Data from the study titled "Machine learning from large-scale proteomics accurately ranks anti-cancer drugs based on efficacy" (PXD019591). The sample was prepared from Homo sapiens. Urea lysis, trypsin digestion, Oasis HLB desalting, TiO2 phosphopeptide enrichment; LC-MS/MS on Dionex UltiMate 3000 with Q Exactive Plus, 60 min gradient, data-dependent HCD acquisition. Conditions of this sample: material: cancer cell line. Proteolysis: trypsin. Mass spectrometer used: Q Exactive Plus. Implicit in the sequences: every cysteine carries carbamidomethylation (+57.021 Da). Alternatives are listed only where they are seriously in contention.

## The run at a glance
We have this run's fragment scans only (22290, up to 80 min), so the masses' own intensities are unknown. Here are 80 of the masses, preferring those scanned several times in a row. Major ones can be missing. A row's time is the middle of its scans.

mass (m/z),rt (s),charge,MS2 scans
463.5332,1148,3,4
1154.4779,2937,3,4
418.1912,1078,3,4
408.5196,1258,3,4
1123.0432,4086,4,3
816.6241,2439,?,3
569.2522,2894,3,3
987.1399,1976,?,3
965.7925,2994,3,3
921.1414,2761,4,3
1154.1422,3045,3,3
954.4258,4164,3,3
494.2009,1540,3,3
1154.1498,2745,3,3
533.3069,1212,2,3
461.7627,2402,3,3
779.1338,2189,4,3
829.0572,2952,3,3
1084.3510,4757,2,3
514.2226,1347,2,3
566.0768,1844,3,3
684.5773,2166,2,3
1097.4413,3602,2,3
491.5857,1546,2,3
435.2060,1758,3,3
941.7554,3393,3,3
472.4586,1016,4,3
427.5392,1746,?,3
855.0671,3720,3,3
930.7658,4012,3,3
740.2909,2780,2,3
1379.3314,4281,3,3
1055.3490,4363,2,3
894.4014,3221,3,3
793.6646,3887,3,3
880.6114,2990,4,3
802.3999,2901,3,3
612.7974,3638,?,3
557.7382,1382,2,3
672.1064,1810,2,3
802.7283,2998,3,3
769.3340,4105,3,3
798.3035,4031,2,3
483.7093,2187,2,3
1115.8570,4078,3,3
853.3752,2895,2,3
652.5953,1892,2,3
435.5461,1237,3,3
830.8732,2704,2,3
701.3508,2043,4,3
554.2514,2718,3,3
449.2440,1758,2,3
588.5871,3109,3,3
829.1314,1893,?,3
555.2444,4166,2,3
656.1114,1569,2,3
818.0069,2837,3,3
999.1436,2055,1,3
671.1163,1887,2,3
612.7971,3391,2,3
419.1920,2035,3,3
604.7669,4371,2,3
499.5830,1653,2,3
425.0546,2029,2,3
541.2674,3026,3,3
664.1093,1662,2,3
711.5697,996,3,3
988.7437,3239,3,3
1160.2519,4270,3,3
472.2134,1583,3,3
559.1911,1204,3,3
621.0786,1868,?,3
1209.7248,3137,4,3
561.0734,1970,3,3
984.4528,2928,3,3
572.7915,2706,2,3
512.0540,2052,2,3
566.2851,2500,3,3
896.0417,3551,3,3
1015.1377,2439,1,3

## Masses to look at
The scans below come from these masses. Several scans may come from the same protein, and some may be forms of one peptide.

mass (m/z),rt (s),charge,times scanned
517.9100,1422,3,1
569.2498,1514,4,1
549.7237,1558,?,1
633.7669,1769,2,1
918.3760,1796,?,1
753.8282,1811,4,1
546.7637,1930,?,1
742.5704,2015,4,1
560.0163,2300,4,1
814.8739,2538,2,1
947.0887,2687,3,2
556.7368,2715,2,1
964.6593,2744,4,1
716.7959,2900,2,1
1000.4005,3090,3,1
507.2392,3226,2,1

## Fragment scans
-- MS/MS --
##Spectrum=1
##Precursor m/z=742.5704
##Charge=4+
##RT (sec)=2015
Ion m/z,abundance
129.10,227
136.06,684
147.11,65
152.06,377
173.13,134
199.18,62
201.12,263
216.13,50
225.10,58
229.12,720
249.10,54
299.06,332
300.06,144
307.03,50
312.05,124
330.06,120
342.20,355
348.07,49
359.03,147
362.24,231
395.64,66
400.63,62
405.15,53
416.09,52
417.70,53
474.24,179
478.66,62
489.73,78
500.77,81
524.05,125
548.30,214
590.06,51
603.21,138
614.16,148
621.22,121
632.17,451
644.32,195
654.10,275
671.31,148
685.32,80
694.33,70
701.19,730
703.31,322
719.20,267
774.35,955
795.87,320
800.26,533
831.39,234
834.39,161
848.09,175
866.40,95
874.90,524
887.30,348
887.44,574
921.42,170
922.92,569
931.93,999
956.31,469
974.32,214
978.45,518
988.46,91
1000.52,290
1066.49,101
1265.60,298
Top hit: (pyro)-QHS(ph)SESVSSINSATSHSSIGSGNDADSKK
Posterior probability: 90%
Other contenders: (pyro)-QHSS(ph)ESVSSINSATSHSSIGSGNDADSKK (10%)
Source protein: Neuron navigator 3 (NAV3, Q8IVL0)
Fragment ions, assuming the first: {"931.93": "y19++", "701.19": "b6-H2O", "922.92": "y19-H2O++", "800.26": "b7-H2O", "874.90": "y18++", "978.45": "y10", "632.17": "b5", "887.30": "b8-H2O", "795.87": "y16++", "1265.60": "y13", "719.20": "b6", "201.12": "int(SI)", "831.39": "y17++", "362.24": "y3", "129.10": "y1-H2O", "548.30": "y5", "974.32": "b9-H2O", "921.42": "y9", "834.39": "y8", "614.16": "b5-H2O", "173.13": "int(SI-CO)", "621.22": "b6-H3PO4", "1066.49": "y22-H2O++", "866.40": "y18-NH3++", "988.46": "y20++", "489.73": "y10++", "147.11": "y1", "400.63": "b7-H2O++", "225.10": "int(SH)", "249.10": "b2", "417.70": "y8++", "405.15": "b4-H3PO4", "416.09": "b3", "216.13": "int(SK)"}

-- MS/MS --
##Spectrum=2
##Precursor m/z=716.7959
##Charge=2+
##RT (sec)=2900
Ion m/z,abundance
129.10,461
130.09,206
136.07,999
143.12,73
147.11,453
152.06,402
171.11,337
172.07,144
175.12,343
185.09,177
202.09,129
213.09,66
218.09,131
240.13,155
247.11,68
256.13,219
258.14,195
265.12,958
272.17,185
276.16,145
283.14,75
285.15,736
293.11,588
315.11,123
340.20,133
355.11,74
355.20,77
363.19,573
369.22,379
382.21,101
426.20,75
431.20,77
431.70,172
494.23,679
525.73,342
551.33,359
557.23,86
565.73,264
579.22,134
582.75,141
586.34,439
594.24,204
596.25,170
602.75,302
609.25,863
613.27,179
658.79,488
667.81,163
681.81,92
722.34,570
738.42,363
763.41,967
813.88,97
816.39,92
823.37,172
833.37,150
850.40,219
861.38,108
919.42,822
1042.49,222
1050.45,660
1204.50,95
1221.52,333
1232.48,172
Top hit: LGNMS(ph)QIDMSEK
Posterior probability: 99%
Source protein: Neuron navigator 3 (NAV3, Q8IVL0)
Fragment ions: {"609.25": "y5", "919.42": "y8-H3PO4", "285.15": "b3", "494.23": "y4", "1050.45": "y9-H3PO4", "363.19": "y3", "722.34": "y6", "129.10": "y1-H2O", "147.11": "y1", "525.73": "y9-H3PO4++", "171.11": "b2", "1221.52": "y11-H3PO4", "850.40": "y7", "130.09": "y1-NH3", "258.14": "y2-H2O", "613.27": "b6-H3PO4", "667.81": "precursor-H3PO4++", "833.37": "y7-NH3", "276.16": "y2", "172.07": "int(GN)", "582.75": "y10-H3PO4++", "143.12": "a2"}

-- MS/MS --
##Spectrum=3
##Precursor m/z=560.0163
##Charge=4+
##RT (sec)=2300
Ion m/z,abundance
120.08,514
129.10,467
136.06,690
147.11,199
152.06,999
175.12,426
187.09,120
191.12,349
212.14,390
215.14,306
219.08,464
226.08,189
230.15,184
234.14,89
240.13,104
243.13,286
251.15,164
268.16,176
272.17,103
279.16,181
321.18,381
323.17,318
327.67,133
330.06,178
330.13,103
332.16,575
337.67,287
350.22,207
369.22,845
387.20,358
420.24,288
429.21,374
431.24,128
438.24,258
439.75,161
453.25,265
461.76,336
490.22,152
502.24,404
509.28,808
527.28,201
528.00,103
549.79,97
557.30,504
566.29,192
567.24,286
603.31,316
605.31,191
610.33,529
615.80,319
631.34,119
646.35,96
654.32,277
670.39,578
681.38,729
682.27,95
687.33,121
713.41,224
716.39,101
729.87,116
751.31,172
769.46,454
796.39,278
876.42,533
Top hit: KTS(ph)LDGSQNQDDVVLHVSSK
Posterior probability: 85%
Other contenders: KTSLDGS(ph)QNQDDVVLHVSSK (10%)
Source protein: Neuron navigator 3 (NAV3, Q8IVL0)
Fragment ions, assuming the first: {"670.39": "y6", "557.30": "y5", "129.10": "y1-H2O", "769.46": "y7", "212.14": "b2-H2O", "321.18": "y3", "420.24": "y4", "350.22": "int(VLH)", "527.28": "b5-H3PO4", "147.11": "y1", "605.31": "y11-NH3++", "230.15": "b2", "279.16": "y5++", "751.31": "b7-H2O", "330.13": "int(DDV)", "549.79": "y10++", "682.27": "b6", "234.14": "y2"}

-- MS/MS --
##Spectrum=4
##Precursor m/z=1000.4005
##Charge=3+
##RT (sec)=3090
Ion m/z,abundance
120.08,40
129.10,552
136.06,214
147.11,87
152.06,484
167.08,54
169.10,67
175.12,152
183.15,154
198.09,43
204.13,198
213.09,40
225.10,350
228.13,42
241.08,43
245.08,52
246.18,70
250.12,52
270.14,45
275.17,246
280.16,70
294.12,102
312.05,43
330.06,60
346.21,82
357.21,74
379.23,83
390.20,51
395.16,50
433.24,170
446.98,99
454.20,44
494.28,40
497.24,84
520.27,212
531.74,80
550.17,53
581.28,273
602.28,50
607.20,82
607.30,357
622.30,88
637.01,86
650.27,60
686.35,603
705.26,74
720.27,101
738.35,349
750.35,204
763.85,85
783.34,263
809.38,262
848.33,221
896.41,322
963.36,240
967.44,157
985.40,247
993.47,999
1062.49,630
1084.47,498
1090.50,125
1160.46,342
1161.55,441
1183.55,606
Top hit: SHS(ph)TGGLQDTGNQS(ph)PLVS(ph)PSAMSSSAAGK
Posterior probability: 80%
Other contenders: SHST(ph)GGLQDTGNQS(ph)PLVS(ph)PSAMSSSAAGK (15%)
Source protein: Neuron navigator 3 (NAV3, Q8IVL0)
Fragment ions, assuming the first: {"993.47": "y11", "1062.49": "y12-H3PO4", "686.35": "y15-H3PO4++", "129.10": "y1-H2O", "1161.55": "y13-H3PO4", "607.30": "y7", "225.10": "b2", "738.35": "y8", "1160.46": "y12", "896.41": "y10", "581.28": "y13-H3PO4++", "809.38": "y9", "275.17": "y3", "963.36": "b9", "848.33": "b8", "520.27": "y6", "750.35": "b8-H3PO4", "204.13": "y2", "433.24": "y5", "294.12": "b3-H3PO4", "720.27": "b7", "622.30": "b7-H3PO4", "147.11": "y1", "497.24": "y11++", "607.20": "b6", "346.21": "y4", "531.74": "y12-H3PO4++", "550.17": "b5", "395.16": "b4-H3PO4", "198.09": "b4-H3PO4++", "228.13": "int(GGL)"}

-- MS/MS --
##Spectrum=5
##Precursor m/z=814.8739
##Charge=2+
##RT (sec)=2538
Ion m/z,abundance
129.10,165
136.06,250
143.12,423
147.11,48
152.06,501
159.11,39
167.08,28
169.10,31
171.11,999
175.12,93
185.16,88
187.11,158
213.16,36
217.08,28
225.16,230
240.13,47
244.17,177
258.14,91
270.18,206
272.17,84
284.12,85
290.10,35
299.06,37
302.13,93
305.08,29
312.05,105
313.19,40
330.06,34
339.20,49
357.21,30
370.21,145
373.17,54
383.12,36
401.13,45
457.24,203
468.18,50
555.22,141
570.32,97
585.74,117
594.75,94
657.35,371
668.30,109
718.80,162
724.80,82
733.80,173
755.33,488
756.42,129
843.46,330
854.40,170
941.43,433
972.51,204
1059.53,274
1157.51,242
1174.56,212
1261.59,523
Top hit: VAVSDSESVSLSGS(ph)PK
Posterior probability: 99%
Source protein: Neuron navigator 3 (NAV3, Q8IVL0)
Fragment ions: {"171.11": "b2", "1261.59": "y13-H3PO4", "755.33": "y7", "941.43": "y9", "143.12": "a2", "657.35": "y7-H3PO4", "843.46": "y9-H3PO4", "1059.53": "y11-H3PO4", "1157.51": "y11", "1174.56": "y12-H3PO4", "270.18": "b3", "457.24": "y5-H3PO4", "244.17": "y2", "854.40": "y8", "129.10": "y1-H2O", "187.11": "int(VS)", "370.21": "y4-H3PO4", "555.22": "y5", "756.42": "y8-H3PO4", "668.30": "y6", "570.32": "y6-H3PO4", "302.13": "int(VSD)", "258.14": "int(AVS)", "284.12": "int(VSD-H2O)", "373.17": "int(AVSD)", "468.18": "y4", "339.20": "b4-H2O", "147.11": "y1", "240.13": "int(AVS-H2O)", "313.19": "y3-H3PO4", "159.11": "int(VS-CO)", "290.10": "int(SDS)", "169.10": "int(VS-H2O)", "357.21": "b4", "217.08": "int(SE)"}

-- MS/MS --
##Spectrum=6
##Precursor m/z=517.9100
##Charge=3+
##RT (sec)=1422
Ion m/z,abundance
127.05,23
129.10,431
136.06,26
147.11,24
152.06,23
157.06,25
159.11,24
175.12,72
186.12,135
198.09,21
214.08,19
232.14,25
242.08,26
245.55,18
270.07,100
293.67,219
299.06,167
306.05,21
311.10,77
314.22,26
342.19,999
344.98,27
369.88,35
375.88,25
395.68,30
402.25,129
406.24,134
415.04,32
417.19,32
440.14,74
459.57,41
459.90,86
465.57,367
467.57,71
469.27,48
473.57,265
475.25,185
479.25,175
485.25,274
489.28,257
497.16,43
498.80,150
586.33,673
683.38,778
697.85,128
Top hit: S(ph)SGDEGKKPPSGIGR
Posterior probability: 55%
Other contenders: SS(ph)GDEGKKPPSGIGR (45%)
Source protein: Neuron navigator 3 (NAV3, Q8IVL0)
Fragment ions, assuming the first: {"342.19": "y7++", "683.38": "y7", "586.33": "y6", "485.25": "precursor-H3PO4+++", "489.28": "y5", "293.67": "y6++", "498.80": "y10++", "186.12": "int(GK)", "406.24": "y8++", "402.25": "y4", "175.12": "y1", "314.22": "int(GKK)", "232.14": "y2", "157.06": "b2-H3PO4", "214.08": "b3-H3PO4"}

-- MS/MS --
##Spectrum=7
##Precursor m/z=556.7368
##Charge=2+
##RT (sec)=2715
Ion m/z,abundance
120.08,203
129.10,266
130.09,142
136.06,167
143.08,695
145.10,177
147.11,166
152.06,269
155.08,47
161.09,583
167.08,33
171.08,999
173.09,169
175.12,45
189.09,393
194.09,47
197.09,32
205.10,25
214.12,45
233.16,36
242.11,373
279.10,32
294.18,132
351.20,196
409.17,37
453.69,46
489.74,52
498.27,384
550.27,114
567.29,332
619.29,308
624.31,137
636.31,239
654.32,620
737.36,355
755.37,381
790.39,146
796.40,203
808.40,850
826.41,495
Top hit: STATSS(ph)FGFK
Posterior probability: 70%
Other contenders: STATS(ph)SFGFK (25%)
Source protein: Neuron navigator 3 (NAV3, Q8IVL0)
Fragment ions, assuming the first: {"171.08": "b2-H2O", "654.32": "y6-H3PO4", "161.09": "a2", "826.41": "y8-H3PO4", "189.09": "b2", "498.27": "y4", "755.37": "y7-H3PO4", "242.11": "b3-H2O", "567.29": "y5-H3PO4", "129.10": "y1-H2O", "120.08": "immonium F", "351.20": "y3", "145.10": "int(TA-CO)", "173.09": "int(TA)", "147.11": "y1", "130.09": "y1-NH3", "294.18": "y2", "155.08": "int(TA-H2O)", "453.69": "y8-H2O++", "205.10": "int(FG)"}

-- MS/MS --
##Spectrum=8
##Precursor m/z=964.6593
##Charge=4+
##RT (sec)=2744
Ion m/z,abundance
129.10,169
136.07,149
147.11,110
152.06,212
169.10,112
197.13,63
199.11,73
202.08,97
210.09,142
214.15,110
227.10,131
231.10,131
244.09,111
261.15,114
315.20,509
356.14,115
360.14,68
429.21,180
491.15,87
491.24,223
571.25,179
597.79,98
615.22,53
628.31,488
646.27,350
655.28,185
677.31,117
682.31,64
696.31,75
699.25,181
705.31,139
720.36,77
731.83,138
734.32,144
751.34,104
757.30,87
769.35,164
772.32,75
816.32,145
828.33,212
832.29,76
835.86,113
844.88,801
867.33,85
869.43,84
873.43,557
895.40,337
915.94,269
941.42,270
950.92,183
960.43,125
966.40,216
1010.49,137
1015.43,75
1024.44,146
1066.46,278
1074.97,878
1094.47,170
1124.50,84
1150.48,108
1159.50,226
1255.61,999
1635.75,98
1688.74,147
Top hit: QIS(ph)YNYSDLDQSNVTEETPEGEEHHPVADTENK
Posterior probability: 45%
Other contenders: QISY(ph)NYSDLDQSNVTEETPEGEEHHPVADTENK (15%); QISYNYS(ph)DLDQSNVTEETPEGEEHHPVADTENK (15%); QISYNYSDLDQS(ph)NVTEETPEGEEHHPVADTENK (10%)
Source protein: SERPINE1 mRNA-binding protein 1 (SERBP1, Q8NC51)
Fragment ions, assuming the first: {"1074.97": "y19++", "844.88": "y15++", "873.43": "y8", "895.40": "y16++", "1066.46": "y19-NH3++", "491.24": "y4", "950.92": "y17-H2O++", "429.21": "int(QSNV)", "129.10": "y1-H2O", "1688.74": "y15", "1024.44": "y18++", "731.83": "y13++", "1010.49": "y9", "677.31": "y6", "261.15": "y2", "835.86": "y15-H2O++", "214.15": "a2", "147.11": "y1", "751.34": "b6-H3PO4", "1124.50": "y20++", "832.29": "b6-NH3", "1015.43": "y18-H2O++", "360.14": "int(TEE)"}

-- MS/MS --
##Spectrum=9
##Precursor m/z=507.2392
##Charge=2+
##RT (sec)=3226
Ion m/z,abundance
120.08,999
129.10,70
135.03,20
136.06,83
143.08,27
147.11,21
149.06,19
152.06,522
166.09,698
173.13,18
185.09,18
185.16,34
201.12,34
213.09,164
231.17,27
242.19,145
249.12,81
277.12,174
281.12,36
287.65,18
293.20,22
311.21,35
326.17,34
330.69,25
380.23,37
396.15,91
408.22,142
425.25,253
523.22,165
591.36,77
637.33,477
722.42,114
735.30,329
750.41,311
Top hit: KLS(ph)NPDIF
Posterior probability: 99%
Source protein: Microtubule-associated serine/threonine-protein kinase 2 (MAST2, Q6P0Q8)
Fragment ions: {"120.08": "immonium F", "166.09": "y1", "637.33": "b6-H3PO4", "735.30": "b6", "750.41": "b7-H3PO4", "425.25": "b4-H3PO4", "523.22": "b4", "213.09": "int(PD)", "242.19": "b2", "311.21": "b3-H3PO4", "326.17": "int(PDI)", "185.09": "int(PD-CO)"}

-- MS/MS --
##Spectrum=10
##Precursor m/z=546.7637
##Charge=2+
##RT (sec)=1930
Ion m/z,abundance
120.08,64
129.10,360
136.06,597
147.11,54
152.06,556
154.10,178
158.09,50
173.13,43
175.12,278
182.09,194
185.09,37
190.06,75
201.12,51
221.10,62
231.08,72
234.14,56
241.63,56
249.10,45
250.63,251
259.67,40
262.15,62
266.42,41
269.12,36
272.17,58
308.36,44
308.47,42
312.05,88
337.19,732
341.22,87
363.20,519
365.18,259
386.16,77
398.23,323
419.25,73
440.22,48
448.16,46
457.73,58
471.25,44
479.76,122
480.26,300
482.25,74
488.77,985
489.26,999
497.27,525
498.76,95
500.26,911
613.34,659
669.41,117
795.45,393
Top hit: QAS(ph)LLHTSR
Posterior probability: 99%
Source protein: Microtubule-associated serine/threonine-protein kinase 2 (MAST2, Q6P0Q8)
Fragment ions: {"500.26": "y4", "613.34": "y5", "363.20": "y3", "795.45": "y7-H3PO4", "398.23": "y7-H3PO4++", "175.12": "y1", "250.63": "y4++", "182.09": "b2-H2O", "482.25": "y4-H2O", "262.15": "y2", "241.63": "y4-H2O++", "158.09": "y1-NH3", "269.12": "b3-H3PO4"}

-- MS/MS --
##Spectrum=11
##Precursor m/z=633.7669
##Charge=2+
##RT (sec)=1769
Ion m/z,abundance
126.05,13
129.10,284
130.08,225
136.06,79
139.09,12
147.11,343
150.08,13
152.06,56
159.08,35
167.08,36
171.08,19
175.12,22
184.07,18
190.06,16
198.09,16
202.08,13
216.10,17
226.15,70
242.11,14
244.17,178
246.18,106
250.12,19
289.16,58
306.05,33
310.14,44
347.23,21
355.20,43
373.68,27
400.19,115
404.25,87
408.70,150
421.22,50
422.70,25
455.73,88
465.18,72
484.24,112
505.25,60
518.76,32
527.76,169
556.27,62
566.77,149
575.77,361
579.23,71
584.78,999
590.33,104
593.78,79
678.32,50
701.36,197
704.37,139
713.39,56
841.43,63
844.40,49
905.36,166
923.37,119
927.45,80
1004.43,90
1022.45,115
Top hit: GGSGS(ph)HNWGTVK
Posterior probability: 99%
Source protein: SERPINE1 mRNA-binding protein 1 (SERBP1, Q8NC51)
Fragment ions: {"584.78": "precursor-H3PO4++", "147.11": "y1", "129.10": "y1-H2O", "130.08": "y1-NH3", "527.76": "y10-H3PO4++", "704.37": "y6", "923.37": "b10-H3PO4", "1022.45": "b11-H3PO4", "484.24": "y9-H3PO4++", "246.18": "y2", "590.33": "y5", "455.73": "y8-H3PO4++", "404.25": "y4", "465.18": "b6-H3PO4", "579.23": "b7-H3PO4", "841.43": "y7", "556.27": "y11-H3PO4++", "421.22": "y7++", "159.08": "int(GT)", "347.23": "y3", "184.07": "b3-H2O", "202.08": "b3"}

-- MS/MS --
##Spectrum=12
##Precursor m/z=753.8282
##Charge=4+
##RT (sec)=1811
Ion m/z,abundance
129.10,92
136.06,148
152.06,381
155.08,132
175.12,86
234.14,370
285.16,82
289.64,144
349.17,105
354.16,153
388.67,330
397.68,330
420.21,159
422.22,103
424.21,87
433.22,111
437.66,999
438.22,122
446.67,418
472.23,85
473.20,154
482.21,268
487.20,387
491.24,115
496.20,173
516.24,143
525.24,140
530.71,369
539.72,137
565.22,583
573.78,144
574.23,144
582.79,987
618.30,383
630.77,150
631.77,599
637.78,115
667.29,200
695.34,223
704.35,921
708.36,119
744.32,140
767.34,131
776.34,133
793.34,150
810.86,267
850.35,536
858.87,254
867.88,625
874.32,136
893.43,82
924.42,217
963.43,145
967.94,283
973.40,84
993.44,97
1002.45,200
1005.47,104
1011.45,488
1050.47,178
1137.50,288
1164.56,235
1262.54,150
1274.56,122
Top hit: RQHS(ph)SESVSSINSATSHSSIGSGNDADSK
Posterior probability: 55%
Other contenders: RQHSS(ph)ESVSSINSATSHSSIGSGNDADSK (40%)
Source protein: Neuron navigator 3 (NAV3, Q8IVL0)
Fragment ions, assuming the first: {"437.66": "b7-H2O++", "867.88": "y18++", "850.35": "y9", "1011.45": "y21++", "446.67": "b7++", "487.20": "b8-H2O++", "234.14": "y2", "530.71": "b9-H2O++", "397.68": "b7-H3PO4++", "1137.50": "y12", "967.94": "y20++", "810.86": "y17++", "858.87": "y18-H2O++", "924.42": "y19++", "1002.45": "y21-H2O++", "1050.47": "y11", "496.20": "b8++", "420.21": "y4", "354.16": "b6-H3PO4++", "630.77": "b11-H2O++", "793.34": "y8", "963.43": "y10", "289.64": "b5-H3PO4++", "574.23": "b10-H2O++", "539.72": "b9++", "874.32": "b7-H2O", "767.34": "y16++", "1274.56": "y13", "637.78": "y13++", "491.24": "b4-H3PO4", "349.17": "y3", "422.22": "b3", "129.10": "y1-H2O", "285.16": "b2"}

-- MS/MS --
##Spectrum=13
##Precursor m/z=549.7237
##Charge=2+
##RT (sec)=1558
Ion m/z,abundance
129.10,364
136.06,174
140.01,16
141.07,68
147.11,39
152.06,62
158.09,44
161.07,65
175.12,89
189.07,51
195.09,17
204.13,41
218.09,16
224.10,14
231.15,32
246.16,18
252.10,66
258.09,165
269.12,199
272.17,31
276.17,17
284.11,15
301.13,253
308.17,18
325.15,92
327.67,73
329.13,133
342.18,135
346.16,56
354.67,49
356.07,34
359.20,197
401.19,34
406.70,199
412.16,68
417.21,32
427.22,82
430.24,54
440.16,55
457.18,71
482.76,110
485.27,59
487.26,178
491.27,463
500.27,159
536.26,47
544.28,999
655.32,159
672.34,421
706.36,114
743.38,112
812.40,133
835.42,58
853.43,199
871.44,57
Top hit: GMS(ph)AQGGAPSR
Posterior probability: 99%
Source protein: Neuron navigator 3 (NAV3, Q8IVL0)
Fragment ions: {"544.28": "y6", "672.34": "y7", "406.70": "y9-H3PO4++", "359.20": "y3", "487.26": "y5", "258.09": "b3-H3PO4", "655.32": "y7-NH3", "342.18": "y3-NH3", "812.40": "y9-H3PO4", "329.13": "b4-H3PO4", "743.38": "y8", "175.12": "y1", "327.67": "y7-H2O++", "457.18": "b5-H3PO4", "161.07": "a2", "430.24": "y4", "189.07": "b2", "158.09": "y1-NH3", "356.07": "b3"}

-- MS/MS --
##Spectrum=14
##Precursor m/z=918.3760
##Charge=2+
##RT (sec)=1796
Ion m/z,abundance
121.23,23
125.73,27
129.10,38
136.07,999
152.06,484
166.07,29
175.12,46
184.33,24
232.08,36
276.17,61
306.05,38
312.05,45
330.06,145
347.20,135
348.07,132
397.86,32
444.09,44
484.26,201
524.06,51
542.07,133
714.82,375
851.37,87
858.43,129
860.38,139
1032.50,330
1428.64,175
Top hit: AGYS(ph)TDESSSSSLHATR
Posterior probability: 35%
Other contenders: AGYST(ph)DESSSSSLHATR (30%); AGY(ph)STDESSSSSLHATR (15%)
Source protein: RNA-binding protein FXR2 (FXR2, P51116)
Fragment ions, assuming the first: {"1032.50": "y10", "484.26": "y4", "347.20": "y3", "858.43": "y8", "276.17": "y2", "175.12": "y1"}

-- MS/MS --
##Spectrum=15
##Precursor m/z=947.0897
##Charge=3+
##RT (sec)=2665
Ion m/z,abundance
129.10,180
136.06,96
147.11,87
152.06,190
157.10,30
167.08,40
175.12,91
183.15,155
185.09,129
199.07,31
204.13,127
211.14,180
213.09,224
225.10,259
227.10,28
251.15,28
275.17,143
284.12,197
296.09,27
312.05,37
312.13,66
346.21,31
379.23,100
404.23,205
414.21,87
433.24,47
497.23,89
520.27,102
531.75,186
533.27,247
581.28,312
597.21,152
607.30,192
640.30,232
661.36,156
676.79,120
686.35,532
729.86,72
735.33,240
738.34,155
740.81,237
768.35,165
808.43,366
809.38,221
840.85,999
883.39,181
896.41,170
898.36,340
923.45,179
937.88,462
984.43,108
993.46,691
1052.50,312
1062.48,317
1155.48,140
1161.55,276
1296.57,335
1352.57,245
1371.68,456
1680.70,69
Top hit: SHSTGGLQDTGNQSPLVS(ph)PSAMSSSAAGK
Posterior probability: 99%
Source protein: Neuron navigator 3 (NAV3, Q8IVL0)
Fragment ions: {"993.46": "y11", "686.35": "y15-H3PO4++", "1371.68": "y15-H3PO4", "1062.48": "y12-H3PO4", "581.28": "y13-H3PO4++", "1161.55": "y13-H3PO4", "225.10": "b2", "1352.57": "b14-H2O", "735.33": "y15++", "640.30": "b7", "809.38": "y9", "607.30": "y7", "531.75": "y12-H3PO4++", "883.39": "b9", "129.10": "y1-H2O", "211.14": "int(PL)", "896.41": "y10", "768.35": "b8", "183.15": "int(PL-CO)", "738.34": "y8", "275.17": "y3", "1155.48": "b12", "204.13": "y2", "676.79": "b14-H2O++", "984.43": "b10", "520.27": "y6", "497.23": "y11++", "147.11": "y1", "729.86": "y16-H3PO4++", "312.13": "b3", "433.24": "y5", "346.21": "y4"}

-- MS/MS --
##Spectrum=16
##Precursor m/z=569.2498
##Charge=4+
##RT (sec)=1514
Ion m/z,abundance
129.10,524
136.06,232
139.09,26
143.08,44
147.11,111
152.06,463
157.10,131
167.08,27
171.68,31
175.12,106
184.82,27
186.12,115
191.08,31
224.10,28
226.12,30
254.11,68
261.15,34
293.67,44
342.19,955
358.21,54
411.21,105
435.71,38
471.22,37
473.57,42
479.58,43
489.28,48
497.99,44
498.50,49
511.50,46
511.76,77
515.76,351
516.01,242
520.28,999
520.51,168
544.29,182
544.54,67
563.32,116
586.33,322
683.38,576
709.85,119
Top hit: S(ph)PSDAGKS(ph)SGDEGKKPPSGIGR
Posterior probability: 40%
Other contenders: S(ph)PSDAGKSS(ph)GDEGKKPPSGIGR (35%); S(ph)PS(ph)DAGKSSGDEGKKPPSGIGR (10%)
Source protein: Neuron navigator 3 (NAV3, Q8IVL0)
Fragment ions, assuming the first: {"342.19": "y7++", "683.38": "y7", "586.33": "y6", "563.32": "y11++", "175.12": "y1", "254.11": "b3-H3PO4", "489.28": "y5", "293.67": "y6++", "167.08": "b2-H3PO4"}

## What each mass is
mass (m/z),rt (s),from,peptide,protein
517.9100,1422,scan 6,S(ph)SGDEGKKPPSGIGR (site uncertain),NAV3
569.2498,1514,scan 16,S(ph)PSDAGKS(ph)SGDEGKKPPSGIGR (site uncertain),NAV3
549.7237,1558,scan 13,GMS(ph)AQGGAPSR,NAV3
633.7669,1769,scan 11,GGSGS(ph)HNWGTVK,SERBP1
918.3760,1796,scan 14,AGYS(ph)TDESSSSSLHATR (site uncertain),FXR2
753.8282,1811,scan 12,RQHS(ph)SESVSSINSATSHSSIGSGNDADSK (site uncertain),NAV3
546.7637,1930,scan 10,QAS(ph)LLHTSR,MAST2
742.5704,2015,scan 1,(pyro)-QHS(ph)SESVSSINSATSHSSIGSGNDADSKK (site uncertain),NAV3
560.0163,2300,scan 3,KTS(ph)LDGSQNQDDVVLHVSSK (site uncertain),NAV3
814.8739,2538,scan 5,VAVSDSESVSLSGS(ph)PK,NAV3
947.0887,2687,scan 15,SHSTGGLQDTGNQSPLVS(ph)PSAMSSSAAGK,NAV3
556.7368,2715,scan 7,STATSS(ph)FGFK (site uncertain),NAV3
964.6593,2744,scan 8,QIS(ph)YNYSDLDQSNVTEETPEGEEHHPVADTENK (site uncertain),SERBP1
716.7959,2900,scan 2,LGNMS(ph)QIDMSEK,NAV3
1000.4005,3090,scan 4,SHS(ph)TGGLQDTGNQS(ph)PLVS(ph)PSAMSSSAAGK (site uncertain),NAV3
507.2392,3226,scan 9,KLS(ph)NPDIF,MAST2

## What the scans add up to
- Scans 1, 2, 3, 4, 5, 6, 7, 12, 13, 15 and 16: 10 peptides of Neuron navigator 3 (NAV3, Q8IVL0). These scans cover residues 793-804, 992-1002, 1037-1068, 1111-1130, 1204-1219, 1446-1474 and 1666-1695 of its 2385 residues.
- Scans 8 and 11: 2 peptides of SERPINE1 mRNA-binding protein 1 (SERBP1, Q8NC51). These scans cover residues 217-228 and 241-273 of its 408 residues.
- Scans 9 and 10: 2 peptides of Microtubule-associated serine/threonine-protein kinase 2 (MAST2, Q6P0Q8). These scans cover residues 72-79 and 1238-1246 of its 1798 residues.